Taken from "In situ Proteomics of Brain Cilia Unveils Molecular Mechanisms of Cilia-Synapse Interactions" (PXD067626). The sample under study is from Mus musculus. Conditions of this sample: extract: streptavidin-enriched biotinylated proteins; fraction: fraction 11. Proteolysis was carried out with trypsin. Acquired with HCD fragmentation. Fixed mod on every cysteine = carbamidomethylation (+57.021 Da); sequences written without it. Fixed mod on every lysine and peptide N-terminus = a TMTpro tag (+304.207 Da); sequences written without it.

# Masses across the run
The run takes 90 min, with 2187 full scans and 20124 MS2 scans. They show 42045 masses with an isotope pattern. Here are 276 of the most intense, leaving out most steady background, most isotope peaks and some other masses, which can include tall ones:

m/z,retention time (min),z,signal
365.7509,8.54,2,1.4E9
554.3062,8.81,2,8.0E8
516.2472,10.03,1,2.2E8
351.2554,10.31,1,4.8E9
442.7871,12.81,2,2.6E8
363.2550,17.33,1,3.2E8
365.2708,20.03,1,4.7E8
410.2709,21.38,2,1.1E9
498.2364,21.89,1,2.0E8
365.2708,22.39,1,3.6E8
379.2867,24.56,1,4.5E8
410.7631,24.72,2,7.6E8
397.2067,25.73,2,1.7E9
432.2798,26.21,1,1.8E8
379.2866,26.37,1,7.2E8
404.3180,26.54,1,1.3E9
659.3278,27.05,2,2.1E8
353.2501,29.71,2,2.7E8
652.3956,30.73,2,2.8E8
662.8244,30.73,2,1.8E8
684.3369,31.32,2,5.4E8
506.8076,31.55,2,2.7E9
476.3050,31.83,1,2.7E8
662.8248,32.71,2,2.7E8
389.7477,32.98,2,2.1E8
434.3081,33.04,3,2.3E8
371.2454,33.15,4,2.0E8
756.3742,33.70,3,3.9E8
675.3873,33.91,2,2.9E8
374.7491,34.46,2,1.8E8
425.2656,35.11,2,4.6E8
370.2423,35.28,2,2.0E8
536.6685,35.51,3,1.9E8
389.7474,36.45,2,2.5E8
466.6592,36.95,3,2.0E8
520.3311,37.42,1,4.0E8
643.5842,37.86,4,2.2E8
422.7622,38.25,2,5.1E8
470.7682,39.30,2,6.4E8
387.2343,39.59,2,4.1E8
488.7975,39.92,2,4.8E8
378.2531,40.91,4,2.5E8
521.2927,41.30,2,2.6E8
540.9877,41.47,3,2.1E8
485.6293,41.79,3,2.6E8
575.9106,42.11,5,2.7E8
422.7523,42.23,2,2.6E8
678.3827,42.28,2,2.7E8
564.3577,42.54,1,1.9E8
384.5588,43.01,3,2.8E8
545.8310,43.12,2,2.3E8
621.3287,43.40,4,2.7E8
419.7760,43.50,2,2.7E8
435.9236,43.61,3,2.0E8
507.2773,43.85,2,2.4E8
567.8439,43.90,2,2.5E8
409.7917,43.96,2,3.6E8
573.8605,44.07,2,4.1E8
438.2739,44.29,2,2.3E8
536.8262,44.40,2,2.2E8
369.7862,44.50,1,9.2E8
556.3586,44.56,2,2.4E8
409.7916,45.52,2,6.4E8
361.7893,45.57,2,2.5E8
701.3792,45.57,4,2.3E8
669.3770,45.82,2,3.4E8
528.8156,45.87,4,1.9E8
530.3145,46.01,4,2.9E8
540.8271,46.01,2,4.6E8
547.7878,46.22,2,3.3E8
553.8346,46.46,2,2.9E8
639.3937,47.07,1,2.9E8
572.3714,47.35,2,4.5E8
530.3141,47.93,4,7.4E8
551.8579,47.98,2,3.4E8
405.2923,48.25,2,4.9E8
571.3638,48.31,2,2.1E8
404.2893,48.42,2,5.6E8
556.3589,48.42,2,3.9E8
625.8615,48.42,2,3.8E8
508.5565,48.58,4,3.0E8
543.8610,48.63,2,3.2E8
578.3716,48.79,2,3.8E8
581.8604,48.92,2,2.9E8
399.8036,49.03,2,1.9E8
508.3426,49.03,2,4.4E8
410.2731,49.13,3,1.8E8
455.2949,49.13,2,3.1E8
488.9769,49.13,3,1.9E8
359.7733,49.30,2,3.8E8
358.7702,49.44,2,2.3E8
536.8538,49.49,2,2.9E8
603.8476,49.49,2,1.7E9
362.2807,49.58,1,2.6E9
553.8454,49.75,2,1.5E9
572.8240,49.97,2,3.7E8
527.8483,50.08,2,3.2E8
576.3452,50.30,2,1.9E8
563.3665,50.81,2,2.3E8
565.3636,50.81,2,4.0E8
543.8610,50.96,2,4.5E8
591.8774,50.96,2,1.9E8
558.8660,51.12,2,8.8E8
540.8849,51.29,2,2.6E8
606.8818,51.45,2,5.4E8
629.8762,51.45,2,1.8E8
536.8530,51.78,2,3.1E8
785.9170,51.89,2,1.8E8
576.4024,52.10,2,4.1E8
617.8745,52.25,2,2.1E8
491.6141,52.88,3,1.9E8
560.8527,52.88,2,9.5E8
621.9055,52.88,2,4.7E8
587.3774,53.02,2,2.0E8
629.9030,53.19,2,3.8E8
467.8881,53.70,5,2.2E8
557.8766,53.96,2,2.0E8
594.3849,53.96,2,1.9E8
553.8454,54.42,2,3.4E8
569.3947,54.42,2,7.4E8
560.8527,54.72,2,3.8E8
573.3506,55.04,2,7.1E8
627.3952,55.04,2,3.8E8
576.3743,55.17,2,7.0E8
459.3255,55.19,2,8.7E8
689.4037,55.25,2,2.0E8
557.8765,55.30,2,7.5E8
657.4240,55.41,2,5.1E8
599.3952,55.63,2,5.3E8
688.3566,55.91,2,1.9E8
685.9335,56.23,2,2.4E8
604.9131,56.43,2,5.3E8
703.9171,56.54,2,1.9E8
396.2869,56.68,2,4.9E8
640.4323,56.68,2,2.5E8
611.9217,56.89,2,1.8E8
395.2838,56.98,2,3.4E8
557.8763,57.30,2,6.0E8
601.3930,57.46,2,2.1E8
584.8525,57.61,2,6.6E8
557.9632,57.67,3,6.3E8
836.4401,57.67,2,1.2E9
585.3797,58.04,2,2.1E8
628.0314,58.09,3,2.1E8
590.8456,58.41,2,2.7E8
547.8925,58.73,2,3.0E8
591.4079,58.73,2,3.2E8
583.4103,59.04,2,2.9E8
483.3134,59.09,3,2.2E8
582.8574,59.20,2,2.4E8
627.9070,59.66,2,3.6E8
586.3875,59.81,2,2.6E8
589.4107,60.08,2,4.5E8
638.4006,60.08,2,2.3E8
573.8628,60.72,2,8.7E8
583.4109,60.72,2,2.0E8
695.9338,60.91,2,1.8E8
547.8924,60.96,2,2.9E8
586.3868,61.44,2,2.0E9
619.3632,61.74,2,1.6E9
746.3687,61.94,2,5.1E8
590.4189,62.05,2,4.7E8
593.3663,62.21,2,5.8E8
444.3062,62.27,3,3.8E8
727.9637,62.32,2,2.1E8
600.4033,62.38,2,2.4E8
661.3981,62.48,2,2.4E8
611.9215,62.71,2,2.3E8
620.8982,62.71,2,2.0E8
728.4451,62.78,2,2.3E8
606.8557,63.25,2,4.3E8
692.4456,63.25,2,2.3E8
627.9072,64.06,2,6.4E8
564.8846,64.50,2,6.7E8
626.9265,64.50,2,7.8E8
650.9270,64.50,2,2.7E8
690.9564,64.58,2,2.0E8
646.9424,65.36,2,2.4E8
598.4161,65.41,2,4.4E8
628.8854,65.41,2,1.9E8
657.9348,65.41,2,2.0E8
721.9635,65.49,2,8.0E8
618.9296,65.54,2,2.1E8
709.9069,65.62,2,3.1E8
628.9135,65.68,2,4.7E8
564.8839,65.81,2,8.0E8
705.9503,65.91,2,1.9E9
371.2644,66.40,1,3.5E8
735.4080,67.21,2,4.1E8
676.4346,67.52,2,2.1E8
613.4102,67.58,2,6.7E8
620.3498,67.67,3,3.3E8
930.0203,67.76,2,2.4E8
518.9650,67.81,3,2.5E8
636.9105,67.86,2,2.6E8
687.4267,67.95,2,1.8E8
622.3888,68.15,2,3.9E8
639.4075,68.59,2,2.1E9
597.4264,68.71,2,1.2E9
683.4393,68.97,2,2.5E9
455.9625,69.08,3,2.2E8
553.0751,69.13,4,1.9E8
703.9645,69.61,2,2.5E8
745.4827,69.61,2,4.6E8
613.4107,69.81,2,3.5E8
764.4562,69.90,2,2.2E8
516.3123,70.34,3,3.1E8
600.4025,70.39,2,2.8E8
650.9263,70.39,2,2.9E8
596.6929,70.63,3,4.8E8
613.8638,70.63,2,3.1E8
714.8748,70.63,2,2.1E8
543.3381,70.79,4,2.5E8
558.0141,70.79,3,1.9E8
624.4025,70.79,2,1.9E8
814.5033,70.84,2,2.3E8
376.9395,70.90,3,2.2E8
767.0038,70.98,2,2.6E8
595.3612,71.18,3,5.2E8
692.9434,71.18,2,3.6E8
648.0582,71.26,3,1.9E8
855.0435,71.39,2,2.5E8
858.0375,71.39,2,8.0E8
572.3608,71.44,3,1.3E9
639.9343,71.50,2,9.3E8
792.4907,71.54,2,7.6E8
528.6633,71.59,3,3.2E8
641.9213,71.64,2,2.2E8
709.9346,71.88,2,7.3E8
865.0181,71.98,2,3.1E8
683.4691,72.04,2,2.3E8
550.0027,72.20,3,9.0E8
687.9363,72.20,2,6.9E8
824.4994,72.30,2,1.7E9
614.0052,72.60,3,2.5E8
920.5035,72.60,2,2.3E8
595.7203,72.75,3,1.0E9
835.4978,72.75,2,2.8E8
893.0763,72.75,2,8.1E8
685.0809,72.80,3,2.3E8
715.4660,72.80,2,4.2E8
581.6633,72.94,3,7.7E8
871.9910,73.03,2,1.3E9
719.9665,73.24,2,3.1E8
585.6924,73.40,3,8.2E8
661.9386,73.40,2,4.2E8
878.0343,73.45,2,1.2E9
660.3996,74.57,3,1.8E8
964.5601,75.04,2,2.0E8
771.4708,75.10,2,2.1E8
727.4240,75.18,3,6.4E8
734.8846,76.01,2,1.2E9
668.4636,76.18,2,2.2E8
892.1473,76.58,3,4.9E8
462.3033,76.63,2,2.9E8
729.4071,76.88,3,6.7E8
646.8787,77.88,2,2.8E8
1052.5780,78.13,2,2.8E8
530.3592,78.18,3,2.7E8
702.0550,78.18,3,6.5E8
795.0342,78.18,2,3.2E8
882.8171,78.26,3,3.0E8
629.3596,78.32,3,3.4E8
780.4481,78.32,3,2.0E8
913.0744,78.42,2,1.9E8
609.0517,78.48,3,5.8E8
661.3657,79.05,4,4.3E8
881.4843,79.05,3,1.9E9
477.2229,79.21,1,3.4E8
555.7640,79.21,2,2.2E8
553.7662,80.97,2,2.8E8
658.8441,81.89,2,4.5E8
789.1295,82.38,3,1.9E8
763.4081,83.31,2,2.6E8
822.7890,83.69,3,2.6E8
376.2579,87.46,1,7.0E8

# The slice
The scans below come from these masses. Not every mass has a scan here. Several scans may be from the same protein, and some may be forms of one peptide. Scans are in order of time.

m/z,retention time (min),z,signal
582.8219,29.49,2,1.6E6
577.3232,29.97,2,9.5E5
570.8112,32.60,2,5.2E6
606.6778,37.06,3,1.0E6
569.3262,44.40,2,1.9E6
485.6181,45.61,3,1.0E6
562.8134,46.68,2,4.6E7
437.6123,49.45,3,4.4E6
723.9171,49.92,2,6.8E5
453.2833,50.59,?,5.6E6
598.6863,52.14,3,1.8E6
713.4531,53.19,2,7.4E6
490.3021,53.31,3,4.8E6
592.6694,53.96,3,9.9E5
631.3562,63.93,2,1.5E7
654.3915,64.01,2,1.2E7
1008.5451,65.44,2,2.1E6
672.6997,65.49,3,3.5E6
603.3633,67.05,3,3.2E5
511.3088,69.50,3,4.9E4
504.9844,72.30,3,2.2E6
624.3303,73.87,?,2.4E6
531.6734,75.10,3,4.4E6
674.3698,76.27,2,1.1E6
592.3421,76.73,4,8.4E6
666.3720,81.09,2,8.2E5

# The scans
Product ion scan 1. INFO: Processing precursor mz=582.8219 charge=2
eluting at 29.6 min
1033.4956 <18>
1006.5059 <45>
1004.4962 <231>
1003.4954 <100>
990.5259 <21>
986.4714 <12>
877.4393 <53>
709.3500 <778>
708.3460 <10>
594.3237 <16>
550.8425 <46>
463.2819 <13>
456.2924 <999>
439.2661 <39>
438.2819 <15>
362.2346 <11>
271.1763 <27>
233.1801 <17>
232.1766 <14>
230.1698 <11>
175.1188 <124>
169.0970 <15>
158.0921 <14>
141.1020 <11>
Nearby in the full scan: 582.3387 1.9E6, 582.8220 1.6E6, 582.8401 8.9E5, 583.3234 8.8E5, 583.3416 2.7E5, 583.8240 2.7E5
Candidates, best first: {"GTMDPALR": "99%"}
Peak identities:
456.2924	y4
709.3500	b4
175.1188	y1
877.4393	b6
439.2661	y4-NH3
271.1763	y2-NH3
990.5259	b7
594.3237	b3
438.2819	y4-H2O
169.0970	int(PA)
158.0921	y1-NH3
463.2819	b2
362.2346	b1
141.1020	int(PA-CO)

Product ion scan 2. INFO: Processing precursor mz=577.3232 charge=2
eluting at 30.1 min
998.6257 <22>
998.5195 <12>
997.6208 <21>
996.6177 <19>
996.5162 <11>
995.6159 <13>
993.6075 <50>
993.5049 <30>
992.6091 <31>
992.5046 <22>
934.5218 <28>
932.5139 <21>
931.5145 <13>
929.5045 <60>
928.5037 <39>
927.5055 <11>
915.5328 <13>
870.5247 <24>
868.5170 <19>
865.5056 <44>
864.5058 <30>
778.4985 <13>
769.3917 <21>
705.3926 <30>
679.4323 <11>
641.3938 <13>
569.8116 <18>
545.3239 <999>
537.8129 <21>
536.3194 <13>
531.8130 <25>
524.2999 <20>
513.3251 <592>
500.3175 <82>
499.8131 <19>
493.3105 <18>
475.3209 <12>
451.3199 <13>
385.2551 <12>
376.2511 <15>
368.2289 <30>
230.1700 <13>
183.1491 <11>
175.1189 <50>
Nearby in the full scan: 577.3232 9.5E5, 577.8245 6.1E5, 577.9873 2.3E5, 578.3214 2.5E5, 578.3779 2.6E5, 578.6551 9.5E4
Candidates, best first: {"M[Oxidation]M[Oxidation]GIPIR": "90%"}
Peak identities:
545.3239	precursor-CH4SO^2
175.1189	y1
368.2289	y3-NH3
705.3926	b4-CH4SO
769.3917	b4
915.5328	b6-CH4SO
385.2551	y3

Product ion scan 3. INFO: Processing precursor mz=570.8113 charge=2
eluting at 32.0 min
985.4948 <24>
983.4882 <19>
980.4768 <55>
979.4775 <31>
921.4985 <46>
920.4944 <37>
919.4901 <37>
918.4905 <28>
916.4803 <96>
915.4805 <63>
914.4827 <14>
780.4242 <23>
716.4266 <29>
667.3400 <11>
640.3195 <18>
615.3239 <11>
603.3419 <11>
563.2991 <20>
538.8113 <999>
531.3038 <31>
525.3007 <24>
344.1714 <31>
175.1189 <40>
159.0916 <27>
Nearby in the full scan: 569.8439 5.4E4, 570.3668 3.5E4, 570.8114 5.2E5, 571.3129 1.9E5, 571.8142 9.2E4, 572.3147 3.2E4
Candidates, best first: {"GM[Oxidation]TGIWR": "90%"}
Peak identities:
538.8113	precursor-CH4SO^2
175.1189	y1
344.1714	y2-NH3
531.3038	y4
716.4266	b5-CH4SO
159.0916	W immonium
780.4242	b5
603.3419	b4-CH4SO
615.3239	y5-NH3
667.3400	b4

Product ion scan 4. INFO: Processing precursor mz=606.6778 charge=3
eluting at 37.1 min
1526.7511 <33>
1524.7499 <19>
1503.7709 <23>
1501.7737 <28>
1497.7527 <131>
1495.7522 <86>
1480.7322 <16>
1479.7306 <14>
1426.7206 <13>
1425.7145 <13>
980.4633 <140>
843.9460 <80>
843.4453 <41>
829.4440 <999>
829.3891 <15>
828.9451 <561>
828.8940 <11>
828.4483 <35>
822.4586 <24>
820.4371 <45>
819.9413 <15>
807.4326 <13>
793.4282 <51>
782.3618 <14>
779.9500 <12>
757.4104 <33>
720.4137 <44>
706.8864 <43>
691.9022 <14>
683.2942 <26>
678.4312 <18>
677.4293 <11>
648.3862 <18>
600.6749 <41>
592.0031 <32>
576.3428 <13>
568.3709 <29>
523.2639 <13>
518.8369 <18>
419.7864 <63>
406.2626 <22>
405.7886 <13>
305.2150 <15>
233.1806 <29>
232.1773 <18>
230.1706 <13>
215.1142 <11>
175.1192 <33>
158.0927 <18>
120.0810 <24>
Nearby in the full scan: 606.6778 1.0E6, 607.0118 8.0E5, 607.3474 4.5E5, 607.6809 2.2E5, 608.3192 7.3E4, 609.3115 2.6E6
Candidates, best first: {"TKPTVCSGFGR": "99%"}
Peak identities:
980.4633	y9
419.7864	b2^2
720.4137	b8^2
706.8864	y10^2
600.6749	precursor-H2O^3
175.1192	y1
568.3709	b5^2
683.2942	y6
120.0810	F immonium
822.4586	b10^2
406.2626	b1
518.8369	b4^2
158.0927	y1-NH3
648.3862	b6^2
305.2150	intact tag
691.9022	b7^2
782.3618	y7
523.2639	y5
215.1142	y2-NH3

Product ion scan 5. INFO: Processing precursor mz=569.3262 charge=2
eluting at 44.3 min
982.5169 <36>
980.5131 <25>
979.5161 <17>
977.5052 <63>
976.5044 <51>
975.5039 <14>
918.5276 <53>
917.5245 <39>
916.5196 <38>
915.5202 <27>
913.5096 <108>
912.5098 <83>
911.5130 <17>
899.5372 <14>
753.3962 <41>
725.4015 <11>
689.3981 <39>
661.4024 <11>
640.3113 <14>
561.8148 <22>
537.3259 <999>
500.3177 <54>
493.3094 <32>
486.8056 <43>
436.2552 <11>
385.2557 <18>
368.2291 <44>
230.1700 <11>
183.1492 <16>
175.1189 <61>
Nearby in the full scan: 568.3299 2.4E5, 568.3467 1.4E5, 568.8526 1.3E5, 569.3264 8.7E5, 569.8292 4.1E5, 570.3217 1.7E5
Compared with scan 2, the neutral mass is about 15.99 Da lighter. Recurring here: that scan's y1 and y3. Moved by the same mass: that scan's b4 to 753.3962.
Candidates, best first: {"MM[Oxidation]GIPIR": "85%"}
Peak identities:
537.3259	precursor-CH4SO^2
175.1189	y1
368.2291	y3-NH3
753.3962	b4
689.3981	b4-CH4SO
385.2557	y3
899.5372	b6-CH4SO
640.3113	b3
436.2552	b1
725.4015	a4

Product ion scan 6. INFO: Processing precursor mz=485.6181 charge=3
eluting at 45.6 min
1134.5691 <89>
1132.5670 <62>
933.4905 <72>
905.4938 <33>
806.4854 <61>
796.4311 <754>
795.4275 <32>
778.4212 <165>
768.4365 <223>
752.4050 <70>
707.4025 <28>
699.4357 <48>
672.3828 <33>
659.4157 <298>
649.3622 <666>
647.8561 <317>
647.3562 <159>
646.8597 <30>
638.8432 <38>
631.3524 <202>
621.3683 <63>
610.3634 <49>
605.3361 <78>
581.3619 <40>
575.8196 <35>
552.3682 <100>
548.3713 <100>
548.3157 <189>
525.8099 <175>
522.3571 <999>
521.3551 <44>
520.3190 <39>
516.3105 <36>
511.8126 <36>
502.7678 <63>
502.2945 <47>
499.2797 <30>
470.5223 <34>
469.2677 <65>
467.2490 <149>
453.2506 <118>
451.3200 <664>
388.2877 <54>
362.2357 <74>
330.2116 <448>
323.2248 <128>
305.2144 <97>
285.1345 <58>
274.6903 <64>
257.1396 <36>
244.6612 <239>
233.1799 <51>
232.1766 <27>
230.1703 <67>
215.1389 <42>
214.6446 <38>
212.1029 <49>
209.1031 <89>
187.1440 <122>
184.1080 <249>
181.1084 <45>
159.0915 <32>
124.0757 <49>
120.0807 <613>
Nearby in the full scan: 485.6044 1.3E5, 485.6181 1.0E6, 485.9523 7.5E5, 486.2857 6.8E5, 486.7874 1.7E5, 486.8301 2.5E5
Candidates, best first: {"GWTFHAK": "99%"}
Peak identities:
522.3571	y2
796.4311	b4
649.3622	b3
451.3200	y1
120.0807	F immonium
330.2116	y3^2
659.4157	y3
768.4365	a4
631.3524	b3-H2O
548.3157	b2
778.4212	b4-H2O
467.2490	b5^2
305.2144	intact tag
209.1031	int(HA)
362.2357	b1
933.4905	b5
502.7678	b6^2
621.3683	a3
806.4854	y4
285.1345	int(FH)
181.1084	int(HA-CO)
520.3190	a2
257.1396	int(FH-CO)
905.4938	a5
159.0915	W immonium

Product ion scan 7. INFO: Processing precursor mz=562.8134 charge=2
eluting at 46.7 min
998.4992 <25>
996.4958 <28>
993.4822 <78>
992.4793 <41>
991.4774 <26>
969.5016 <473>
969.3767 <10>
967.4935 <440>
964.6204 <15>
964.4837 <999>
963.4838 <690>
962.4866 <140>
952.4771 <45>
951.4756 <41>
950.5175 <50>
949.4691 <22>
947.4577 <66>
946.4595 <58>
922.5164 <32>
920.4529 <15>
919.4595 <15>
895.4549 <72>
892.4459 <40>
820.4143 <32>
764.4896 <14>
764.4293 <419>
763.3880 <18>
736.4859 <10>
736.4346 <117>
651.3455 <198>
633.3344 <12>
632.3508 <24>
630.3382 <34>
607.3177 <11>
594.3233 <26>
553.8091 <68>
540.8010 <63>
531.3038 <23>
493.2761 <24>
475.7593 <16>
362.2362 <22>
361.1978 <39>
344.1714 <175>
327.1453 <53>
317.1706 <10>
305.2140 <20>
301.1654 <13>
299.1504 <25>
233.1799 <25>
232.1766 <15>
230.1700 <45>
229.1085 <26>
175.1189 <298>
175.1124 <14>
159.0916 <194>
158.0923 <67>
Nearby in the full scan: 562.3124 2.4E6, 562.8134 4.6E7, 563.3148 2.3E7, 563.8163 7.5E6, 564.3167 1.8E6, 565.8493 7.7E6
Relative to scan 3, this peptide measures about 16.00 Da lighter. Shared peaks include scan 3's y1 and y4. Shifted by that mass: scan 3's b4 to 651.3455, b5 to 764.4293.
Candidates, best first: {"GMTGIWR": "98%"}
Peak identities:
764.4293	b5
175.1189	y1
651.3455	b4
159.0916	W immonium
344.1714	y2-NH3
736.4346	a5
553.8091	precursor-H2O^2
158.0923	y1-NH3
950.5175	b6
361.1978	y2
922.5164	a6
594.3233	b3
493.2761	b2
632.3508	y5
531.3038	y4
362.2362	b1
305.2140	intact tag
763.3880	y6
633.3344	b4-H2O

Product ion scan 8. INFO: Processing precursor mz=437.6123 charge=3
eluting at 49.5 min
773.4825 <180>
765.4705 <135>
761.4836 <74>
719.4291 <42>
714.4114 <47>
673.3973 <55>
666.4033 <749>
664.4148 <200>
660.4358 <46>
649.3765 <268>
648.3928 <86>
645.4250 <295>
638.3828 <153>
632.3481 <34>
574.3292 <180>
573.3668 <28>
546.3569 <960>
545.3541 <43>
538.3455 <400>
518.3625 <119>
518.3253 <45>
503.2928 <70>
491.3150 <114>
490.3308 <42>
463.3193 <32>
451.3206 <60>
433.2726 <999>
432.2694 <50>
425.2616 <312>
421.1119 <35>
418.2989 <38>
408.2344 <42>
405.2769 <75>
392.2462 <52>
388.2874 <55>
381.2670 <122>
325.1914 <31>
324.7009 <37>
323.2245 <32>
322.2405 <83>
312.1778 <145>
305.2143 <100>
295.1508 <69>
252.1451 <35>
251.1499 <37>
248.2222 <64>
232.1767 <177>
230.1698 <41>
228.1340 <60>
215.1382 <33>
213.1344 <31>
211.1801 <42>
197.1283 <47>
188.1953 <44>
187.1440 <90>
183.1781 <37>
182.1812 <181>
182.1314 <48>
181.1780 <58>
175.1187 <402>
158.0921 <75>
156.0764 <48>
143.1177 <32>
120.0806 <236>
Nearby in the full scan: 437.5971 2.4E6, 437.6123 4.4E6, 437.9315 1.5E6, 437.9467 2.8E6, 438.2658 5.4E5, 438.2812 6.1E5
Candidates, best first: {"QLVQILHR": "99%"}
Peak identities:
433.2726	b1
546.3569	b2
666.4033	y5
175.1187	y1
538.3455	y4
425.2616	y3
645.4250	b3
649.3765	y5-NH3
773.4825	b4
312.1778	y2
765.4705	y6
518.3625	a2
305.2143	intact tag
405.2769	a1
158.0921	y1-NH3
295.1508	y2-NH3
228.1340	int(VQ)
408.2344	y3-NH3
251.1499	int(LH)
213.1344	y3^2
325.1914	y5-NH3^2

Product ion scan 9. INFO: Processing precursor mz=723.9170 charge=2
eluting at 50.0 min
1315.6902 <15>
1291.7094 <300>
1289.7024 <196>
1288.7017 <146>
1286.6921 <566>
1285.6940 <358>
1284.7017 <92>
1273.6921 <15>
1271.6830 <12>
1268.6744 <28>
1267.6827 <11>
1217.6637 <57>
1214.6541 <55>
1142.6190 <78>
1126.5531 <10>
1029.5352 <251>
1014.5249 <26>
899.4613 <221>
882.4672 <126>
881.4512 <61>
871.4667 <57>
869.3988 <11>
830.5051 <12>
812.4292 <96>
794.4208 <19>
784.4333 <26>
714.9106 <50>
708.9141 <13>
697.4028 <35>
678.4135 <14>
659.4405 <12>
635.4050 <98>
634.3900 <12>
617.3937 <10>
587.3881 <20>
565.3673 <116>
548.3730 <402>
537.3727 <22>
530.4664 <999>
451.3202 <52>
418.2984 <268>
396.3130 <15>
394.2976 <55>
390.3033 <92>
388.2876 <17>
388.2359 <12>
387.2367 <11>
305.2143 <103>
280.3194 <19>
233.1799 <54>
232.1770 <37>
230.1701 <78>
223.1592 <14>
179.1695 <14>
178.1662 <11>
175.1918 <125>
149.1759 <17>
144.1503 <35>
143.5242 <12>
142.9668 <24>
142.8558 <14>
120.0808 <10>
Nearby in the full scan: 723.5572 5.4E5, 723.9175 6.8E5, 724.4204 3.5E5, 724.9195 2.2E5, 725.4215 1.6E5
Candidates, best first: {"LFCSSPK": "95%"}
Peak identities:
548.3730	y2
418.2984	b1
1029.5352	y6
899.4613	b5
882.4672	y5
565.3673	b2
305.2143	intact tag
635.4050	y3
812.4292	b4
390.3033	a1
881.4512	b5-H2O
871.4667	a5
451.3202	y1
714.9106	precursor-H2O^2
697.4028	a3
784.4333	a4
537.3727	a2
794.4208	b4-H2O
617.3937	y3-H2O
120.0808	F immonium

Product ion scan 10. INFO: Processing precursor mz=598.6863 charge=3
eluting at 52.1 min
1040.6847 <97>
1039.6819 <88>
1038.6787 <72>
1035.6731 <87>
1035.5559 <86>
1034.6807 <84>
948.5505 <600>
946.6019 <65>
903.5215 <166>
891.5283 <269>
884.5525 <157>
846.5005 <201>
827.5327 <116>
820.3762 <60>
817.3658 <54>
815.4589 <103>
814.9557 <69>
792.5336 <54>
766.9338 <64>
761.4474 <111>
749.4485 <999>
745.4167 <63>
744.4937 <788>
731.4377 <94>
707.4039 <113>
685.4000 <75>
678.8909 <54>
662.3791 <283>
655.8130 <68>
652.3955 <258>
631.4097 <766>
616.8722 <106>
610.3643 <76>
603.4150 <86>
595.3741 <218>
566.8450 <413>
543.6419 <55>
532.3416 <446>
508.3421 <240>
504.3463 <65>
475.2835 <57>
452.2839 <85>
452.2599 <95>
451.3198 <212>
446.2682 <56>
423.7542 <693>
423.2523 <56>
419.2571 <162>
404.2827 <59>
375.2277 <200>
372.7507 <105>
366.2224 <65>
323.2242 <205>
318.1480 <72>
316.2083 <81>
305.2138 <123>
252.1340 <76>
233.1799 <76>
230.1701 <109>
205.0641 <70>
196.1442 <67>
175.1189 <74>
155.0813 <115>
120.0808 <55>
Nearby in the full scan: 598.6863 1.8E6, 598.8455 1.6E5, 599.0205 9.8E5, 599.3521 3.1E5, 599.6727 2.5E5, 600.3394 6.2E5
Candidates, best first: {"NIVLM[Oxidation]GPPGSGK": "99%"}
Peak identities:
749.4485	y5
744.4937	b4
631.4097	b3
423.7542	y6^2
948.5505	b6
532.3416	b2
891.5283	b5
652.3955	y4
508.3421	y2
595.3741	y3
451.3198	y1
846.5005	y6
375.2277	y5^2
903.5215	y7
419.2571	b1
884.5525	b6-CH4SO
305.2138	intact tag
827.5327	b5-CH4SO
155.0813	int(GP)
452.2599	y7^2
731.4377	y5-H2O
603.4150	a3
252.1340	int(GPP)
318.1480	int(LM[Oxidation]G)
205.0641	int(M[Oxidation]G)
366.2224	y5-H2O^2
504.3463	a2

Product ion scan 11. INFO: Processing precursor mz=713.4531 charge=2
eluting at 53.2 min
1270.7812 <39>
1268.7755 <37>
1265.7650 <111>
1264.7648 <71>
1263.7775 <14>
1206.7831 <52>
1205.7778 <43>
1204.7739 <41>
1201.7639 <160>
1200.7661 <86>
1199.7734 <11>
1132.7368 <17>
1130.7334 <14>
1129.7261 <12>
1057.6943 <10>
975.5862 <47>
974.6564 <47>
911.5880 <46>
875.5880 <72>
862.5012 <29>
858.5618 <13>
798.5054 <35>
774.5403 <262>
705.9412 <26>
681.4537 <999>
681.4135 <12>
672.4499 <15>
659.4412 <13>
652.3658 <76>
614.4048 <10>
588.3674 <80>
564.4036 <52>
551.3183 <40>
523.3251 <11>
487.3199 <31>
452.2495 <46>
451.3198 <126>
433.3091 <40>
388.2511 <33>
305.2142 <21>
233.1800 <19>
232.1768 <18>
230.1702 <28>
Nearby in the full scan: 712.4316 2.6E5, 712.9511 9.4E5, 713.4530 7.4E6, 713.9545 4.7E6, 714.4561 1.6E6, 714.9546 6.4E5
Candidates, best first: {"M[Oxidation]VTPLIK": "98%"}
Peak identities:
681.4537	precursor-CH4SO^2
774.5403	y4
451.3198	y1
588.3674	b3-CH4SO
652.3658	b3
875.5880	y5
564.4036	y2
974.6564	y6
975.5862	b6
452.2495	b1
911.5880	b6-CH4SO
433.3091	y1-H2O
551.3183	b2
798.5054	b5-CH4SO
487.3199	b2-CH4SO
862.5012	b5
305.2142	intact tag
858.5618	y5-NH3
523.3251	a2

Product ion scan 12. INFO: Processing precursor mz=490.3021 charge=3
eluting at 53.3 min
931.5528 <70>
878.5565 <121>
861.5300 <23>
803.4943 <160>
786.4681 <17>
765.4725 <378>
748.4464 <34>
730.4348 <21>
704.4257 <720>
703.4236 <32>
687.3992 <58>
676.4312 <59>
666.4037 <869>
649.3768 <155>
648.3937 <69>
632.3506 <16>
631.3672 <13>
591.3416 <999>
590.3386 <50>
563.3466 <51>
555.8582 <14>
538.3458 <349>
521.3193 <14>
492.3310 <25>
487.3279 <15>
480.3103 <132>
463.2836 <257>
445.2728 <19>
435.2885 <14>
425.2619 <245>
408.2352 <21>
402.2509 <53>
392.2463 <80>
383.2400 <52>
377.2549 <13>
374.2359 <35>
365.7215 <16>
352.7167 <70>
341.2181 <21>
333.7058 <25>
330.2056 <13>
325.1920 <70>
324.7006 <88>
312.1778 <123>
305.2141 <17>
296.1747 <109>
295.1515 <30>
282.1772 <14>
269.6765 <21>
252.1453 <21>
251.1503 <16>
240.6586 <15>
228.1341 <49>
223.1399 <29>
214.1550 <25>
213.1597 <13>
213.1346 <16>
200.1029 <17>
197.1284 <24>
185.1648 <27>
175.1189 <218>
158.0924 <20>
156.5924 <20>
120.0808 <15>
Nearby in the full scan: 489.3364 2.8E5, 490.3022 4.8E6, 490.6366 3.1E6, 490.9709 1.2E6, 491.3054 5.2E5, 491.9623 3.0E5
Against scan 8, the neutral mass is about 158.07 Da heavier. Shared peaks include that scan's y1, y2, y3, y3^2, y4, y5 and y6. Shifted by that mass: scan 8's b1 to 591.3416 (b3 here), b2 to 704.4257 (b4 here), b3 to 803.4943 (b5 here), b4 to 931.5528 (b6 here).
Candidates, best first: {"SAQLVQILHR": "99%"}
Peak identities:
591.3416	b3
666.4037	y5
704.4257	b4
765.4725	y6
538.3458	y4
463.2836	b2
425.2619	y3
175.1189	y1
803.4943	b5
649.3768	y5-NH3
312.1778	y2
878.5565	y7
392.2463	b1
325.1920	y5-NH3^2
931.5528	b6
676.4312	a4
687.3992	b4-NH3
383.2400	y6^2
563.3466	a3
228.1341	int(VQ)
748.4464	y6-NH3
295.1515	y2-NH3
185.1648	int(LV-CO)
333.7058	y5^2
861.5300	y7-NH3
269.6765	y4^2
341.2181	int(QLV)
408.2352	y3-NH3
156.5924	y2^2
158.0924	y1-NH3
445.2728	b2-H2O
200.1029	int(AQ)
305.2141	intact tag
786.4681	b5-NH3
251.1503	int(LH)
213.1346	y3^2
435.2885	a2
521.3193	y4-NH3
213.1597	int(LV)

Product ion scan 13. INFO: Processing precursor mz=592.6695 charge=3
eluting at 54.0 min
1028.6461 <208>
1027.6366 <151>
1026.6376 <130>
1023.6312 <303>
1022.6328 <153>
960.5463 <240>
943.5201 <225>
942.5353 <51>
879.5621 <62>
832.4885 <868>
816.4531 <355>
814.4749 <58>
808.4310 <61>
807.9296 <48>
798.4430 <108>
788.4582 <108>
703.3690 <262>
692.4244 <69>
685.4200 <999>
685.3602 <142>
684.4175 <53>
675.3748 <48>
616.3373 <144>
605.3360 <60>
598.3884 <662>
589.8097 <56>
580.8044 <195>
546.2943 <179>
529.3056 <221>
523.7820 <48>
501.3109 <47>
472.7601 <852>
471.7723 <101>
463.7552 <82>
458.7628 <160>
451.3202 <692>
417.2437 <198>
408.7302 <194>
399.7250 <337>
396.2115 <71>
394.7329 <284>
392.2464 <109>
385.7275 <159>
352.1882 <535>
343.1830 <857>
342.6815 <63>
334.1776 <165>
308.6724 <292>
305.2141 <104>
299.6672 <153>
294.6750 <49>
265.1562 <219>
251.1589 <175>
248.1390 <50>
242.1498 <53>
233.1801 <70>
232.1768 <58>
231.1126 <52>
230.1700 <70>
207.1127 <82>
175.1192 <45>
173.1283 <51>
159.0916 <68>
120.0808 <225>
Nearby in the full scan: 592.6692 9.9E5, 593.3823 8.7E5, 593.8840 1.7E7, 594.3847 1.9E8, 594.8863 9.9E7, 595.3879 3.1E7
Candidates, best first: {"SHSSIQFSFK": "99%"}
Peak identities:
685.4200	y3
832.4885	y4
343.1830	b4-H2O^2
472.7601	b6^2
451.3202	y1
598.3884	y2
352.1882	b4^2
816.4531	b5
399.7250	b5-H2O^2
308.6724	b3^2
703.3690	b4
960.5463	y5
120.0808	F immonium
943.5201	y5-NH3
529.3056	b2
265.1562	b2^2
580.8044	b8-H2O^2
408.7302	b5^2
546.2943	b7^2
299.6672	b3-H2O^2
616.3373	b3
685.3602	b4-H2O
392.2464	b1
788.4582	a5
798.4430	b5-H2O
305.2141	intact tag
471.7723	y5-H2O^2
463.7552	b6-H2O^2
814.4749	y4-H2O
589.8097	b8^2
242.1498	int(IQ)
942.5353	y5-H2O
675.3748	a4
501.3109	a2

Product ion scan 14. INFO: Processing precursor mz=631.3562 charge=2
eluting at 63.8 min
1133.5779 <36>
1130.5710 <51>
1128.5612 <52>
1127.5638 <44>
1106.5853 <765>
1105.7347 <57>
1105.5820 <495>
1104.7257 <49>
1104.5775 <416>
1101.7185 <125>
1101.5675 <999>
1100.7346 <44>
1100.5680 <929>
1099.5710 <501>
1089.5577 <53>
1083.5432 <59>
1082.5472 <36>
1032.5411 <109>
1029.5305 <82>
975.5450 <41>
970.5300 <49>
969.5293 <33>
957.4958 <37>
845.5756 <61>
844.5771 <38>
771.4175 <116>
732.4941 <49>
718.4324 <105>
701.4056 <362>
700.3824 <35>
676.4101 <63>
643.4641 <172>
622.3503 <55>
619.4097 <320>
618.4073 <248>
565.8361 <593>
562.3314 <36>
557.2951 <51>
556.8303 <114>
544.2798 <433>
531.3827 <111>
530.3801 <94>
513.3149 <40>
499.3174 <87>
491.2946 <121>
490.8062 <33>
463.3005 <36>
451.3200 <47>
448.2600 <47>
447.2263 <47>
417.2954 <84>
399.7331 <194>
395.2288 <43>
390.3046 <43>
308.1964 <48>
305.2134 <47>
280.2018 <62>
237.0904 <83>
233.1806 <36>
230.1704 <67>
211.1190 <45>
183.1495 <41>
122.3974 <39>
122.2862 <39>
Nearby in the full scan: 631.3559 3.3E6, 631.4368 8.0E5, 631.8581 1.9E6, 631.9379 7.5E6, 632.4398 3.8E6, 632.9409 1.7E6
Candidates, best first: {"WARPPISM": "99%"}
Peak identities:
544.2798	y5
701.4056	b3-NH3
399.7331	b4-NH3^2
491.2946	b1
771.4175	y7
556.8303	b7^2
718.4324	b3
237.0904	y2
622.3503	precursor-H2O^2
447.2263	y4
305.2134	intact tag
448.2600	b5-NH3^2
513.3149	b6^2
463.3005	a1
562.3314	b2
700.3824	y6

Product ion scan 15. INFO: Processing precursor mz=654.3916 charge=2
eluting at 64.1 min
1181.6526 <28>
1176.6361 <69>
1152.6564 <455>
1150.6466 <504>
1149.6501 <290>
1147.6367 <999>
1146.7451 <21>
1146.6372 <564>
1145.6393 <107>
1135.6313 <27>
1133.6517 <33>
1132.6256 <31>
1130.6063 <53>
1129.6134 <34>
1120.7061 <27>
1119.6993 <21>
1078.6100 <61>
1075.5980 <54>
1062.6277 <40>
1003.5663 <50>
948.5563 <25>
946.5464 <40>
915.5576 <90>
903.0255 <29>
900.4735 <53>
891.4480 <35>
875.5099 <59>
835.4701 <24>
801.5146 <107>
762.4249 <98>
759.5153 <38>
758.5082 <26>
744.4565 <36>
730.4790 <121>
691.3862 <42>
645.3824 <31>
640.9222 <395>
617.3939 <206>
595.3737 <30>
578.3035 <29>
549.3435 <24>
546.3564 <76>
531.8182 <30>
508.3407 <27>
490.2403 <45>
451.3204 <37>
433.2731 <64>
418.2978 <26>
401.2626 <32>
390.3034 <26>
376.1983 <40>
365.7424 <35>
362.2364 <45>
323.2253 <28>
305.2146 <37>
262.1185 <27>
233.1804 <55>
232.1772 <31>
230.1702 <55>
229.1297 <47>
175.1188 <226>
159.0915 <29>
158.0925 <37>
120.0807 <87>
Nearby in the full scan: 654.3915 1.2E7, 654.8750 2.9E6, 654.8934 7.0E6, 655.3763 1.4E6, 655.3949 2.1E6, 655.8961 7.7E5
Candidates, best first: {"GALAIANFAR": "99%"}
Peak identities:
175.1188	y1
617.3939	b4
730.4790	b5
801.5146	b6
762.4249	y7
915.5576	b7
120.0807	F immonium
546.3564	b3
433.2731	b2
875.5099	y8
229.1297	y2-NH3
490.2403	y4-NH3
362.2364	b1
691.3862	y6
376.1983	y3-NH3
1062.6277	b8
946.5464	y9
158.0925	y1-NH3
305.2146	intact tag
645.3824	precursor-H2O^2
578.3035	y5

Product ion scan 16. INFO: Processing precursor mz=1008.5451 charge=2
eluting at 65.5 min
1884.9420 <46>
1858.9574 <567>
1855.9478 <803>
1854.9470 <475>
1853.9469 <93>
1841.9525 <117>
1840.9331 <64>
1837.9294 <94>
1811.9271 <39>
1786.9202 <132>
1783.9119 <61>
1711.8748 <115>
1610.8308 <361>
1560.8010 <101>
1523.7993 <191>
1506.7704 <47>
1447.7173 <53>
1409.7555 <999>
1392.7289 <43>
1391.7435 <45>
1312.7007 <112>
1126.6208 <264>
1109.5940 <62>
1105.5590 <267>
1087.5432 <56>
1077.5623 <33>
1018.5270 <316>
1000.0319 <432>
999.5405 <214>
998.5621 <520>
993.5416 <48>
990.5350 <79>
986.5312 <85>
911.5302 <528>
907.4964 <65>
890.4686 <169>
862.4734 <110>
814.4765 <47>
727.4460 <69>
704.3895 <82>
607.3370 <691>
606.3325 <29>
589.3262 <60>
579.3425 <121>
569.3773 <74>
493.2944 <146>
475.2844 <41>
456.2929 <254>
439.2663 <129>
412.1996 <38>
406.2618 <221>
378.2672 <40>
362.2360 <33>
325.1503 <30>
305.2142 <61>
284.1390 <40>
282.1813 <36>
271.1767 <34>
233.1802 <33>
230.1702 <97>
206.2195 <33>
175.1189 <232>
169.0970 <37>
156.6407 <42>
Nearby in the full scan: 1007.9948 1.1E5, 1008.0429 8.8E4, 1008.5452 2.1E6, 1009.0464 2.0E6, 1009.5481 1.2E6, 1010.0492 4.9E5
Candidates, best first: {"TSNPWQSPSGTLPALR": "99%"}
Peak identities:
1409.7555	y13
607.3370	b3
911.5302	y9
998.5621	y10
1000.0319	precursor-NH3^2
1610.8308	y15
1018.5270	b6
1105.5590	b7
1126.6208	y11
456.2929	y4
175.1189	y1
406.2618	b1
999.5405	precursor-H2O^2
1523.7993	y14
890.4686	b5
493.2944	b2
439.2663	y4-NH3
579.3425	a3
1711.8748	b14-NH3
1312.7007	y12
862.4734	a5
1560.8010	b12
704.3895	b4
990.5350	a6
569.3773	y5
727.4460	y7
1109.5940	y11-NH3
305.2142	intact tag
589.3262	b3-H2O
1087.5432	b7-H2O
1447.7173	b11
814.4765	y8
1506.7704	y14-NH3
1391.7435	y13-H2O
1392.7289	y13-NH3
475.2844	b2-H2O
378.2672	a1
284.1390	int(PW)
412.1996	int(PWQ)
169.0970	int(PA)
282.1813	int(LPA)
271.1767	y2-NH3
1077.5623	a7

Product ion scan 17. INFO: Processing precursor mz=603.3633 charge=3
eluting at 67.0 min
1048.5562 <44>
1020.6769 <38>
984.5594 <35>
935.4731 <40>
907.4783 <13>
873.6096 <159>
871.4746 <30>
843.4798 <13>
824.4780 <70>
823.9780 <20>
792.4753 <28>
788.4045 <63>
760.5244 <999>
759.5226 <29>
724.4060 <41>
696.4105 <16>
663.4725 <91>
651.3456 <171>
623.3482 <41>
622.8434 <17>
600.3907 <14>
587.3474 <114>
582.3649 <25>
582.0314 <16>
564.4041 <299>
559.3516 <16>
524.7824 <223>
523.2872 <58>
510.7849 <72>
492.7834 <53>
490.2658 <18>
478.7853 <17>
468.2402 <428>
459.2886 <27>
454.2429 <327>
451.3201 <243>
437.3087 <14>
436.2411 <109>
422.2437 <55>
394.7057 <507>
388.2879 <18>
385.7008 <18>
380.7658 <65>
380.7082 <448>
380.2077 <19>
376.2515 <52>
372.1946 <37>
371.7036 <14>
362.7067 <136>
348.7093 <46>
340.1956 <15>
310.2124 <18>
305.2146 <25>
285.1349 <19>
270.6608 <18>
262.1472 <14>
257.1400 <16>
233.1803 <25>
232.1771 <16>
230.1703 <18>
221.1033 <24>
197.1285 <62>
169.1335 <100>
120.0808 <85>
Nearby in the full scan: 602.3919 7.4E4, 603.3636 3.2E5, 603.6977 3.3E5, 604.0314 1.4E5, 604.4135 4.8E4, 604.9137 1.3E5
Candidates, best first: {"AM[Oxidation]QHFLPVLK": "99%"}
Peak identities:
760.5244	y4
394.7057	b4^2
468.2402	b5^2
564.4041	y2
451.3201	y1
524.7824	b6^2
651.3456	b3
873.6096	y5
587.3474	b3-CH4SO
169.1335	int(PV-CO)
663.4725	y3
120.0808	F immonium
380.7658	y4^2
788.4045	b4
197.1285	int(PV)
523.2872	b2
376.2515	b1
1048.5562	b6
724.4060	b4-CH4SO
623.3482	a3
935.4731	b5
1020.6769	y6
984.5594	b6-CH4SO
871.4746	b5-CH4SO
459.2886	b2-CH4SO
582.3649	precursor-CH4SO^3 iso1
305.2146	intact tag
285.1349	int(HF)
310.2124	int(LPV)
385.7008	b4-H2O^2
622.8434	b8^2
257.1400	int(HF-CO)
582.0314	precursor-CH4SO^3
437.3087	y5^2
907.4783	a5

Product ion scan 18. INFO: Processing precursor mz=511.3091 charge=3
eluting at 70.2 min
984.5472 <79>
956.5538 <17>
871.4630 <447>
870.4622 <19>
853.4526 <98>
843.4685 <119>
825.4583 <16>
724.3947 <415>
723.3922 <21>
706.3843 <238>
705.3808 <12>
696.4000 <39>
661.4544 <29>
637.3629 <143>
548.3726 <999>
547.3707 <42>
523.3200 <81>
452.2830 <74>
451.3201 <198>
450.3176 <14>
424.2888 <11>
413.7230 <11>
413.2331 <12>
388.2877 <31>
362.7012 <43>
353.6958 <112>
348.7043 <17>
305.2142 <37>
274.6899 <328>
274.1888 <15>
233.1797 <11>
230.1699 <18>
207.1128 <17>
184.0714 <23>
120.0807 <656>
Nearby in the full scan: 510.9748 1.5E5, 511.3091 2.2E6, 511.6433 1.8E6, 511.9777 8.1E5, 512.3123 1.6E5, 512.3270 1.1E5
Candidates, best first: {"FANSFIPK": "99%"}
Peak identities:
548.3726	y2
120.0807	F immonium
871.4630	b5
724.3947	b4
274.6899	y2^2
706.3843	b4-H2O
451.3201	y1
637.3629	b3
843.4685	a5
853.4526	b5-H2O
523.3200	b2
984.5472	b6
452.2830	b1
696.4000	a4
305.2142	intact tag
661.4544	y3
956.5538	a6
424.2888	a1

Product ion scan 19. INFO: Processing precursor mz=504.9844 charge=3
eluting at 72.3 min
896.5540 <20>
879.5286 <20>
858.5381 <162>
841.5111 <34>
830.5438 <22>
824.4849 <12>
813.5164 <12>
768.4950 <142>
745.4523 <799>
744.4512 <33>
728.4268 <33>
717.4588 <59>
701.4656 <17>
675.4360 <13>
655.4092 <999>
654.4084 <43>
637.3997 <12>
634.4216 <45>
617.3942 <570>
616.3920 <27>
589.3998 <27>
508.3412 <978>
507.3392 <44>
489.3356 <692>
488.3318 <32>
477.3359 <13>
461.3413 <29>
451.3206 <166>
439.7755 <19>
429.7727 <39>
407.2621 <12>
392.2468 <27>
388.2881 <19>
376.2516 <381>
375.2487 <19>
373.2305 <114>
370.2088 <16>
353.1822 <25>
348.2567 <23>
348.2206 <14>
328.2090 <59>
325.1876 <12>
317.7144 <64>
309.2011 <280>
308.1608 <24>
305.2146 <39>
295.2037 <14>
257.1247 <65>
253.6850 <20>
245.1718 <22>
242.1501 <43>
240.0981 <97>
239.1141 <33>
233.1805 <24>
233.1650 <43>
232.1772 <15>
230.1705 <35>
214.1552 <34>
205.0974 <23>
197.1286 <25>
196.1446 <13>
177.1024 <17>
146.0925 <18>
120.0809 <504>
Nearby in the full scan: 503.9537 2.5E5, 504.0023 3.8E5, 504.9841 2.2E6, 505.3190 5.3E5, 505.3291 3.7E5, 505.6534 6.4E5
Candidates, best first: {"AIQQLFGK": "99%"}
Peak identities:
655.4092	y3
508.3412	y2
745.4523	b4
489.3356	b2
617.3942	b3
120.0809	F immonium
376.2516	b1
451.3206	y1
858.5381	b5
768.4950	y4
257.1247	int(QQ)
717.4588	a4
328.2090	y3^2
242.1501	int(IQ)
305.2146	intact tag
214.1552	int(IQ-CO)
841.5111	b5-NH3
728.4268	b4-NH3
461.3413	a2
589.3998	a3
348.2567	a1
205.0974	int(FG)
830.5438	a5
896.5540	y5
879.5286	y5-NH3
177.1024	int(FG-CO)
370.2088	int(IQQ)
637.3997	y3-H2O

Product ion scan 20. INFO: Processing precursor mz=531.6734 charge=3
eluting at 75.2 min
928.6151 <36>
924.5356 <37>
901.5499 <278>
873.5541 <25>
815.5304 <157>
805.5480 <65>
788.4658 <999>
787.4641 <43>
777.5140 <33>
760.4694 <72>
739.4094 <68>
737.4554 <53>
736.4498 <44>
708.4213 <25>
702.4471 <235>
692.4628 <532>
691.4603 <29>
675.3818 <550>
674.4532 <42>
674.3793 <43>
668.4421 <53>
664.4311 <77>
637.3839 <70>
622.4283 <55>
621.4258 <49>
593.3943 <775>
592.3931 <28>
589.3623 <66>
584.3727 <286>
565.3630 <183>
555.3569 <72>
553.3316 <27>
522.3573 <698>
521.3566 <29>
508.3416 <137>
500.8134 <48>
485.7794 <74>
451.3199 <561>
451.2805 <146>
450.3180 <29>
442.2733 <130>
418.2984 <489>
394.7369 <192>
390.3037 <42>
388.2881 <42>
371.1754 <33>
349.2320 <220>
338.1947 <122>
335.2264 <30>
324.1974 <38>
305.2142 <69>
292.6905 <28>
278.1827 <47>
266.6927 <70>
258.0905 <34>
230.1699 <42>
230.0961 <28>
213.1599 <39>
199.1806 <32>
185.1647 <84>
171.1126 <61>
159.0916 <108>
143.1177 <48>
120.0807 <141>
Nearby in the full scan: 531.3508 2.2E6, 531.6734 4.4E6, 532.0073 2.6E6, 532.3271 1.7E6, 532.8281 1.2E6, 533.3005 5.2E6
Candidates, best first: {"IPCLIVAAK": "99%"}
Peak identities:
788.4658	b4
593.3943	y3
522.3573	y2
451.3199	y1
675.3818	b3
692.4628	y4
418.2984	b1
901.5499	b5
185.1647	int(IV-CO)
760.4694	a4
305.2142	intact tag
805.5480	y5
171.1126	int(VA)
143.1177	int(VA-CO)
674.4532	y4-H2O
390.3037	a1
213.1599	int(IV)
258.0905	int(PC)
371.1754	int(PCL)
230.0961	int(PC-CO)
873.5541	a5

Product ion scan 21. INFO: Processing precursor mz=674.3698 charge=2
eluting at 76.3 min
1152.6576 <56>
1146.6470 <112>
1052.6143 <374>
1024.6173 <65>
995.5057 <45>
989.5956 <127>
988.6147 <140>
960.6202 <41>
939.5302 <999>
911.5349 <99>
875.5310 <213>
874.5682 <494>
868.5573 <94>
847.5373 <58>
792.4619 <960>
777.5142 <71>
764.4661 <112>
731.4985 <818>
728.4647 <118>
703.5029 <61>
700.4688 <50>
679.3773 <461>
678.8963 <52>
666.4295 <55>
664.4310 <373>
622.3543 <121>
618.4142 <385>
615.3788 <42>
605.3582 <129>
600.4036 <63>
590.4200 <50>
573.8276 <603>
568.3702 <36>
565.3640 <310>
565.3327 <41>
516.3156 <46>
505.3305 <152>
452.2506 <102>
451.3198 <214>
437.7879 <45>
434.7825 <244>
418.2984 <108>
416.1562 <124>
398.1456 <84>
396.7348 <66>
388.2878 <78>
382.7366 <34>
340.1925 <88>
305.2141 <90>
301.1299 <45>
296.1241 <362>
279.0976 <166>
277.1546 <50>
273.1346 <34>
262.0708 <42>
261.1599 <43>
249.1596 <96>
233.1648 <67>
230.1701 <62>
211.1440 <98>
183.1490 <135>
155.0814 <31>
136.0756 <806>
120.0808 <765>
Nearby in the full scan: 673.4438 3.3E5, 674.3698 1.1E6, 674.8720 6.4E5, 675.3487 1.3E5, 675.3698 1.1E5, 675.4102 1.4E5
Candidates, best first: {"M[Oxidation]IGGLFIYN": "99%"}
Peak identities:
939.5302	b6
792.4619	b5
136.0756	Y immonium
120.0808	F immonium
679.3773	b4
1052.6143	b7
296.1241	y2
875.5310	b6-CH4SO
279.0976	y2-NH3
988.6147	b7-CH4SO
622.3543	b3
728.4647	b5-CH4SO
764.4661	a5
452.2506	b1
911.5349	a6
249.1596	int(IY-CO)
305.2141	intact tag
233.1648	int(LF-CO)
1024.6173	a7
277.1546	int(IY)
261.1599	int(LF)
615.3788	b4-CH4SO
565.3327	b2

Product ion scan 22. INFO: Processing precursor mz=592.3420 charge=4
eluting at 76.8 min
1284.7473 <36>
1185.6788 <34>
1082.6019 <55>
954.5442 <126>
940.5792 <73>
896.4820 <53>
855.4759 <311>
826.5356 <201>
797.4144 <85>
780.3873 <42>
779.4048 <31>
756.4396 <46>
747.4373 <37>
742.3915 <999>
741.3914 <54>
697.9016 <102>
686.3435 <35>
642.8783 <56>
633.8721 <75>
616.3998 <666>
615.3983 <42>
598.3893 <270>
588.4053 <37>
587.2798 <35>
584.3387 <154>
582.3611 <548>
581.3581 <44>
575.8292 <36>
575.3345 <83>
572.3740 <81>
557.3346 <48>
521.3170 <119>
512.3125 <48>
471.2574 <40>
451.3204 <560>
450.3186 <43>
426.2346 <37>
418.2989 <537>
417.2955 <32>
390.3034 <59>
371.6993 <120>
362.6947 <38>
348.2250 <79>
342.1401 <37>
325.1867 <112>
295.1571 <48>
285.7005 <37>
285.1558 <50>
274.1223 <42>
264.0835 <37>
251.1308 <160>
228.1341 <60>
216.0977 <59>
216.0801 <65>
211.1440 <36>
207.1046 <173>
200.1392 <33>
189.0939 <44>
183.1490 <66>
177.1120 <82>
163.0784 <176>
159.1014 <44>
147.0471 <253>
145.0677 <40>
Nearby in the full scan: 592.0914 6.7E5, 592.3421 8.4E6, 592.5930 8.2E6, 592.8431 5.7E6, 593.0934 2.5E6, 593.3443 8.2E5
Candidates, best first: {"IPTPLNTSGVQVICMK": "99%"}
Peak identities:
742.3915	y3
616.3998	b3
451.3204	y1
582.3611	y2
418.2989	b1
855.4759	y4
598.3893	b3-H2O
826.5356	b5
954.5442	y5
371.6993	y3^2
325.1867	int(PLN)
940.5792	b6
183.1490	int(PL-CO)
228.1341	int(LN)
390.3034	a1
216.0977	int(NT)
1082.6019	y6
285.1558	int(GVQ)
274.1223	int(IC)
588.4053	a3
426.2346	int(TPLN)
1284.7473	b10
211.1440	int(PL)
1185.6788	b9
200.1392	int(LN-CO)

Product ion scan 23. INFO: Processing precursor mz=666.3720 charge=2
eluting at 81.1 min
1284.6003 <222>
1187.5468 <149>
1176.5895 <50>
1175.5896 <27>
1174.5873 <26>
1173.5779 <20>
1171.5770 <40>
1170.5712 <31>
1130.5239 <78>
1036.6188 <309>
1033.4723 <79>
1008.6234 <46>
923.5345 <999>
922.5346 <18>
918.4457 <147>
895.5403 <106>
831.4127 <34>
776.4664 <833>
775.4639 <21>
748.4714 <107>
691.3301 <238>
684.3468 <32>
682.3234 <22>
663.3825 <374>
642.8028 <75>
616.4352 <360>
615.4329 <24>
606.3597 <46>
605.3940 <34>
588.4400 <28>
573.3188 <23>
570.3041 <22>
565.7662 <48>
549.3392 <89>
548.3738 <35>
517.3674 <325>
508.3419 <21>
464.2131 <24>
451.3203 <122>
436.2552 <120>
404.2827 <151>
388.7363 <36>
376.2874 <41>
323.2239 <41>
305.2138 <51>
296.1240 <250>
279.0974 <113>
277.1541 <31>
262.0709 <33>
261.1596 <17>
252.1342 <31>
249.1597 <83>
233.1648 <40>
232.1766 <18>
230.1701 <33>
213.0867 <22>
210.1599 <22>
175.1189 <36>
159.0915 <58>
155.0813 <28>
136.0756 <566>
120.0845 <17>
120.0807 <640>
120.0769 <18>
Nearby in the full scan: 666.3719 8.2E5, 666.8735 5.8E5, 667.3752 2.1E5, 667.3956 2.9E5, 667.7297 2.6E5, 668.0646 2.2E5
Compared with scan 21, this peptide measures about 16.00 Da lighter. Recurring here: scan 21's y2. Shifted by that mass: that scan's b1 to 436.2552, b2 to 549.3392, b3 to 606.3597, b4 to 663.3825, b5 to 776.4664.
Candidates, best first: {"MIGGLFIYN": "99%"}
Peak identities:
923.5345	b6
776.4664	b5
120.0807	F immonium
136.0756	Y immonium
663.3825	b4
1036.6188	b7
296.1240	y2
436.2552	b1
279.0974	y2-NH3
748.4714	a5
895.5403	a6
549.3392	b2
249.1597	int(IY-CO)
305.2138	intact tag
1008.6234	a7
606.3597	b3
233.1648	int(LF-CO)
277.1541	int(IY)
261.1596	int(LF)

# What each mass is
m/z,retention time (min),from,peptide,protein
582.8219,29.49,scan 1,GTMDPALR,Ipo7
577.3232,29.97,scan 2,M[Oxidation]M[Oxidation]GIPIR,Thnsl1
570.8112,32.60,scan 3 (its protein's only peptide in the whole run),GM[Oxidation]TGIWR,Clic4 (rests on one peptide)
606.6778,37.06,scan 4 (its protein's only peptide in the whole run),TKPTVCSGFGR,Tubgcp6 (rests on one peptide)
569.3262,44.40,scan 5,MM[Oxidation]GIPIR,Thnsl1
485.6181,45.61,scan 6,GWTFHAK,Pgs1
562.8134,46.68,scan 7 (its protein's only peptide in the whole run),GMTGIWR,Clic4 (rests on one peptide)
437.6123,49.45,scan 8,QLVQILHR,Rap1gds1
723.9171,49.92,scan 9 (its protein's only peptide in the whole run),LFCSSPK,Copg2 (or a close relative) (rests on one peptide)
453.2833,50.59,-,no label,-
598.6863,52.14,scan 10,NIVLM[Oxidation]GPPGSGK,Thnsl1
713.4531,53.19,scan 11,M[Oxidation]VTPLIK,Pgs1
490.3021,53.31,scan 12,SAQLVQILHR,Rap1gds1
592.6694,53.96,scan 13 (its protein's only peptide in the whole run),SHSSIQFSFK,Dop1a (rests on one peptide)
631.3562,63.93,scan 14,WARPPISM,Ap2m1
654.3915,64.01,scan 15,GALAIANFAR,Rap1gds1
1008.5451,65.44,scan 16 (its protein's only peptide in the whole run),TSNPWQSPSGTLPALR,Mtx1 (rests on one peptide)
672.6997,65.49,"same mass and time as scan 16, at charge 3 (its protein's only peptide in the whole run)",TSNPWQSPSGTLPALR,Mtx1 (rests on one peptide)
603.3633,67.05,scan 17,AM[Oxidation]QHFLPVLK,Ipo7
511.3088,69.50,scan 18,FANSFIPK,Vps53
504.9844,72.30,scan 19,AIQQLFGK,Vps53
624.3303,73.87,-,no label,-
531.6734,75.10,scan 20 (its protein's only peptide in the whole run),IPCLIVAAK,Rhot1 (rests on one peptide)
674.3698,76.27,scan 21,M[Oxidation]IGGLFIYN,Ap2m1
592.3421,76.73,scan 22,IPTPLNTSGVQVICMK,Ap2m1
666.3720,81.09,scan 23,MIGGLFIYN,Ap2m1

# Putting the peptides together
- Scans 1 and 17: 2 peptides of Importin-7 (Ipo7, Q9EPL8). These scans cover residues 12-19 and 173-182 of its 1038 residues.
- Scans 2, 5 and 10: 2 peptides of Threonine synthase-like 1 (Thnsl1, Q8BH55). These scans cover residues 57-68 and 522-528 of its 747 residues.
- Scans 6 and 11: 2 peptides of CDP-diacylglycerol--glycerol-3-phosphate 3-phosphatidyltransferase, mitochondrial (Pgs1, Q8BHF7). These scans cover residues 458-464 and 544-550 of its 553 residues.
- Scans 8, 12 and 15: 3 peptides of Rap1 GTPase-GDP dissociation stimulator 1 (Rap1gds1, E9Q912). These scans cover residues 336-345 and 531-540 of its 607 residues.
- Scans 14, 21, 22 and 23: 3 peptides of AP-2 complex subunit mu (Ap2m1, P84091). These scans cover residues 1-9, 324-339 and 381-388 of its 435 residues.
- Scans 18 and 19: 2 peptides of Vacuolar protein sorting-associated protein 53 homolog (Vps53, Q8CCB4). These scans cover residues 103-110 and 670-677 of its 832 residues.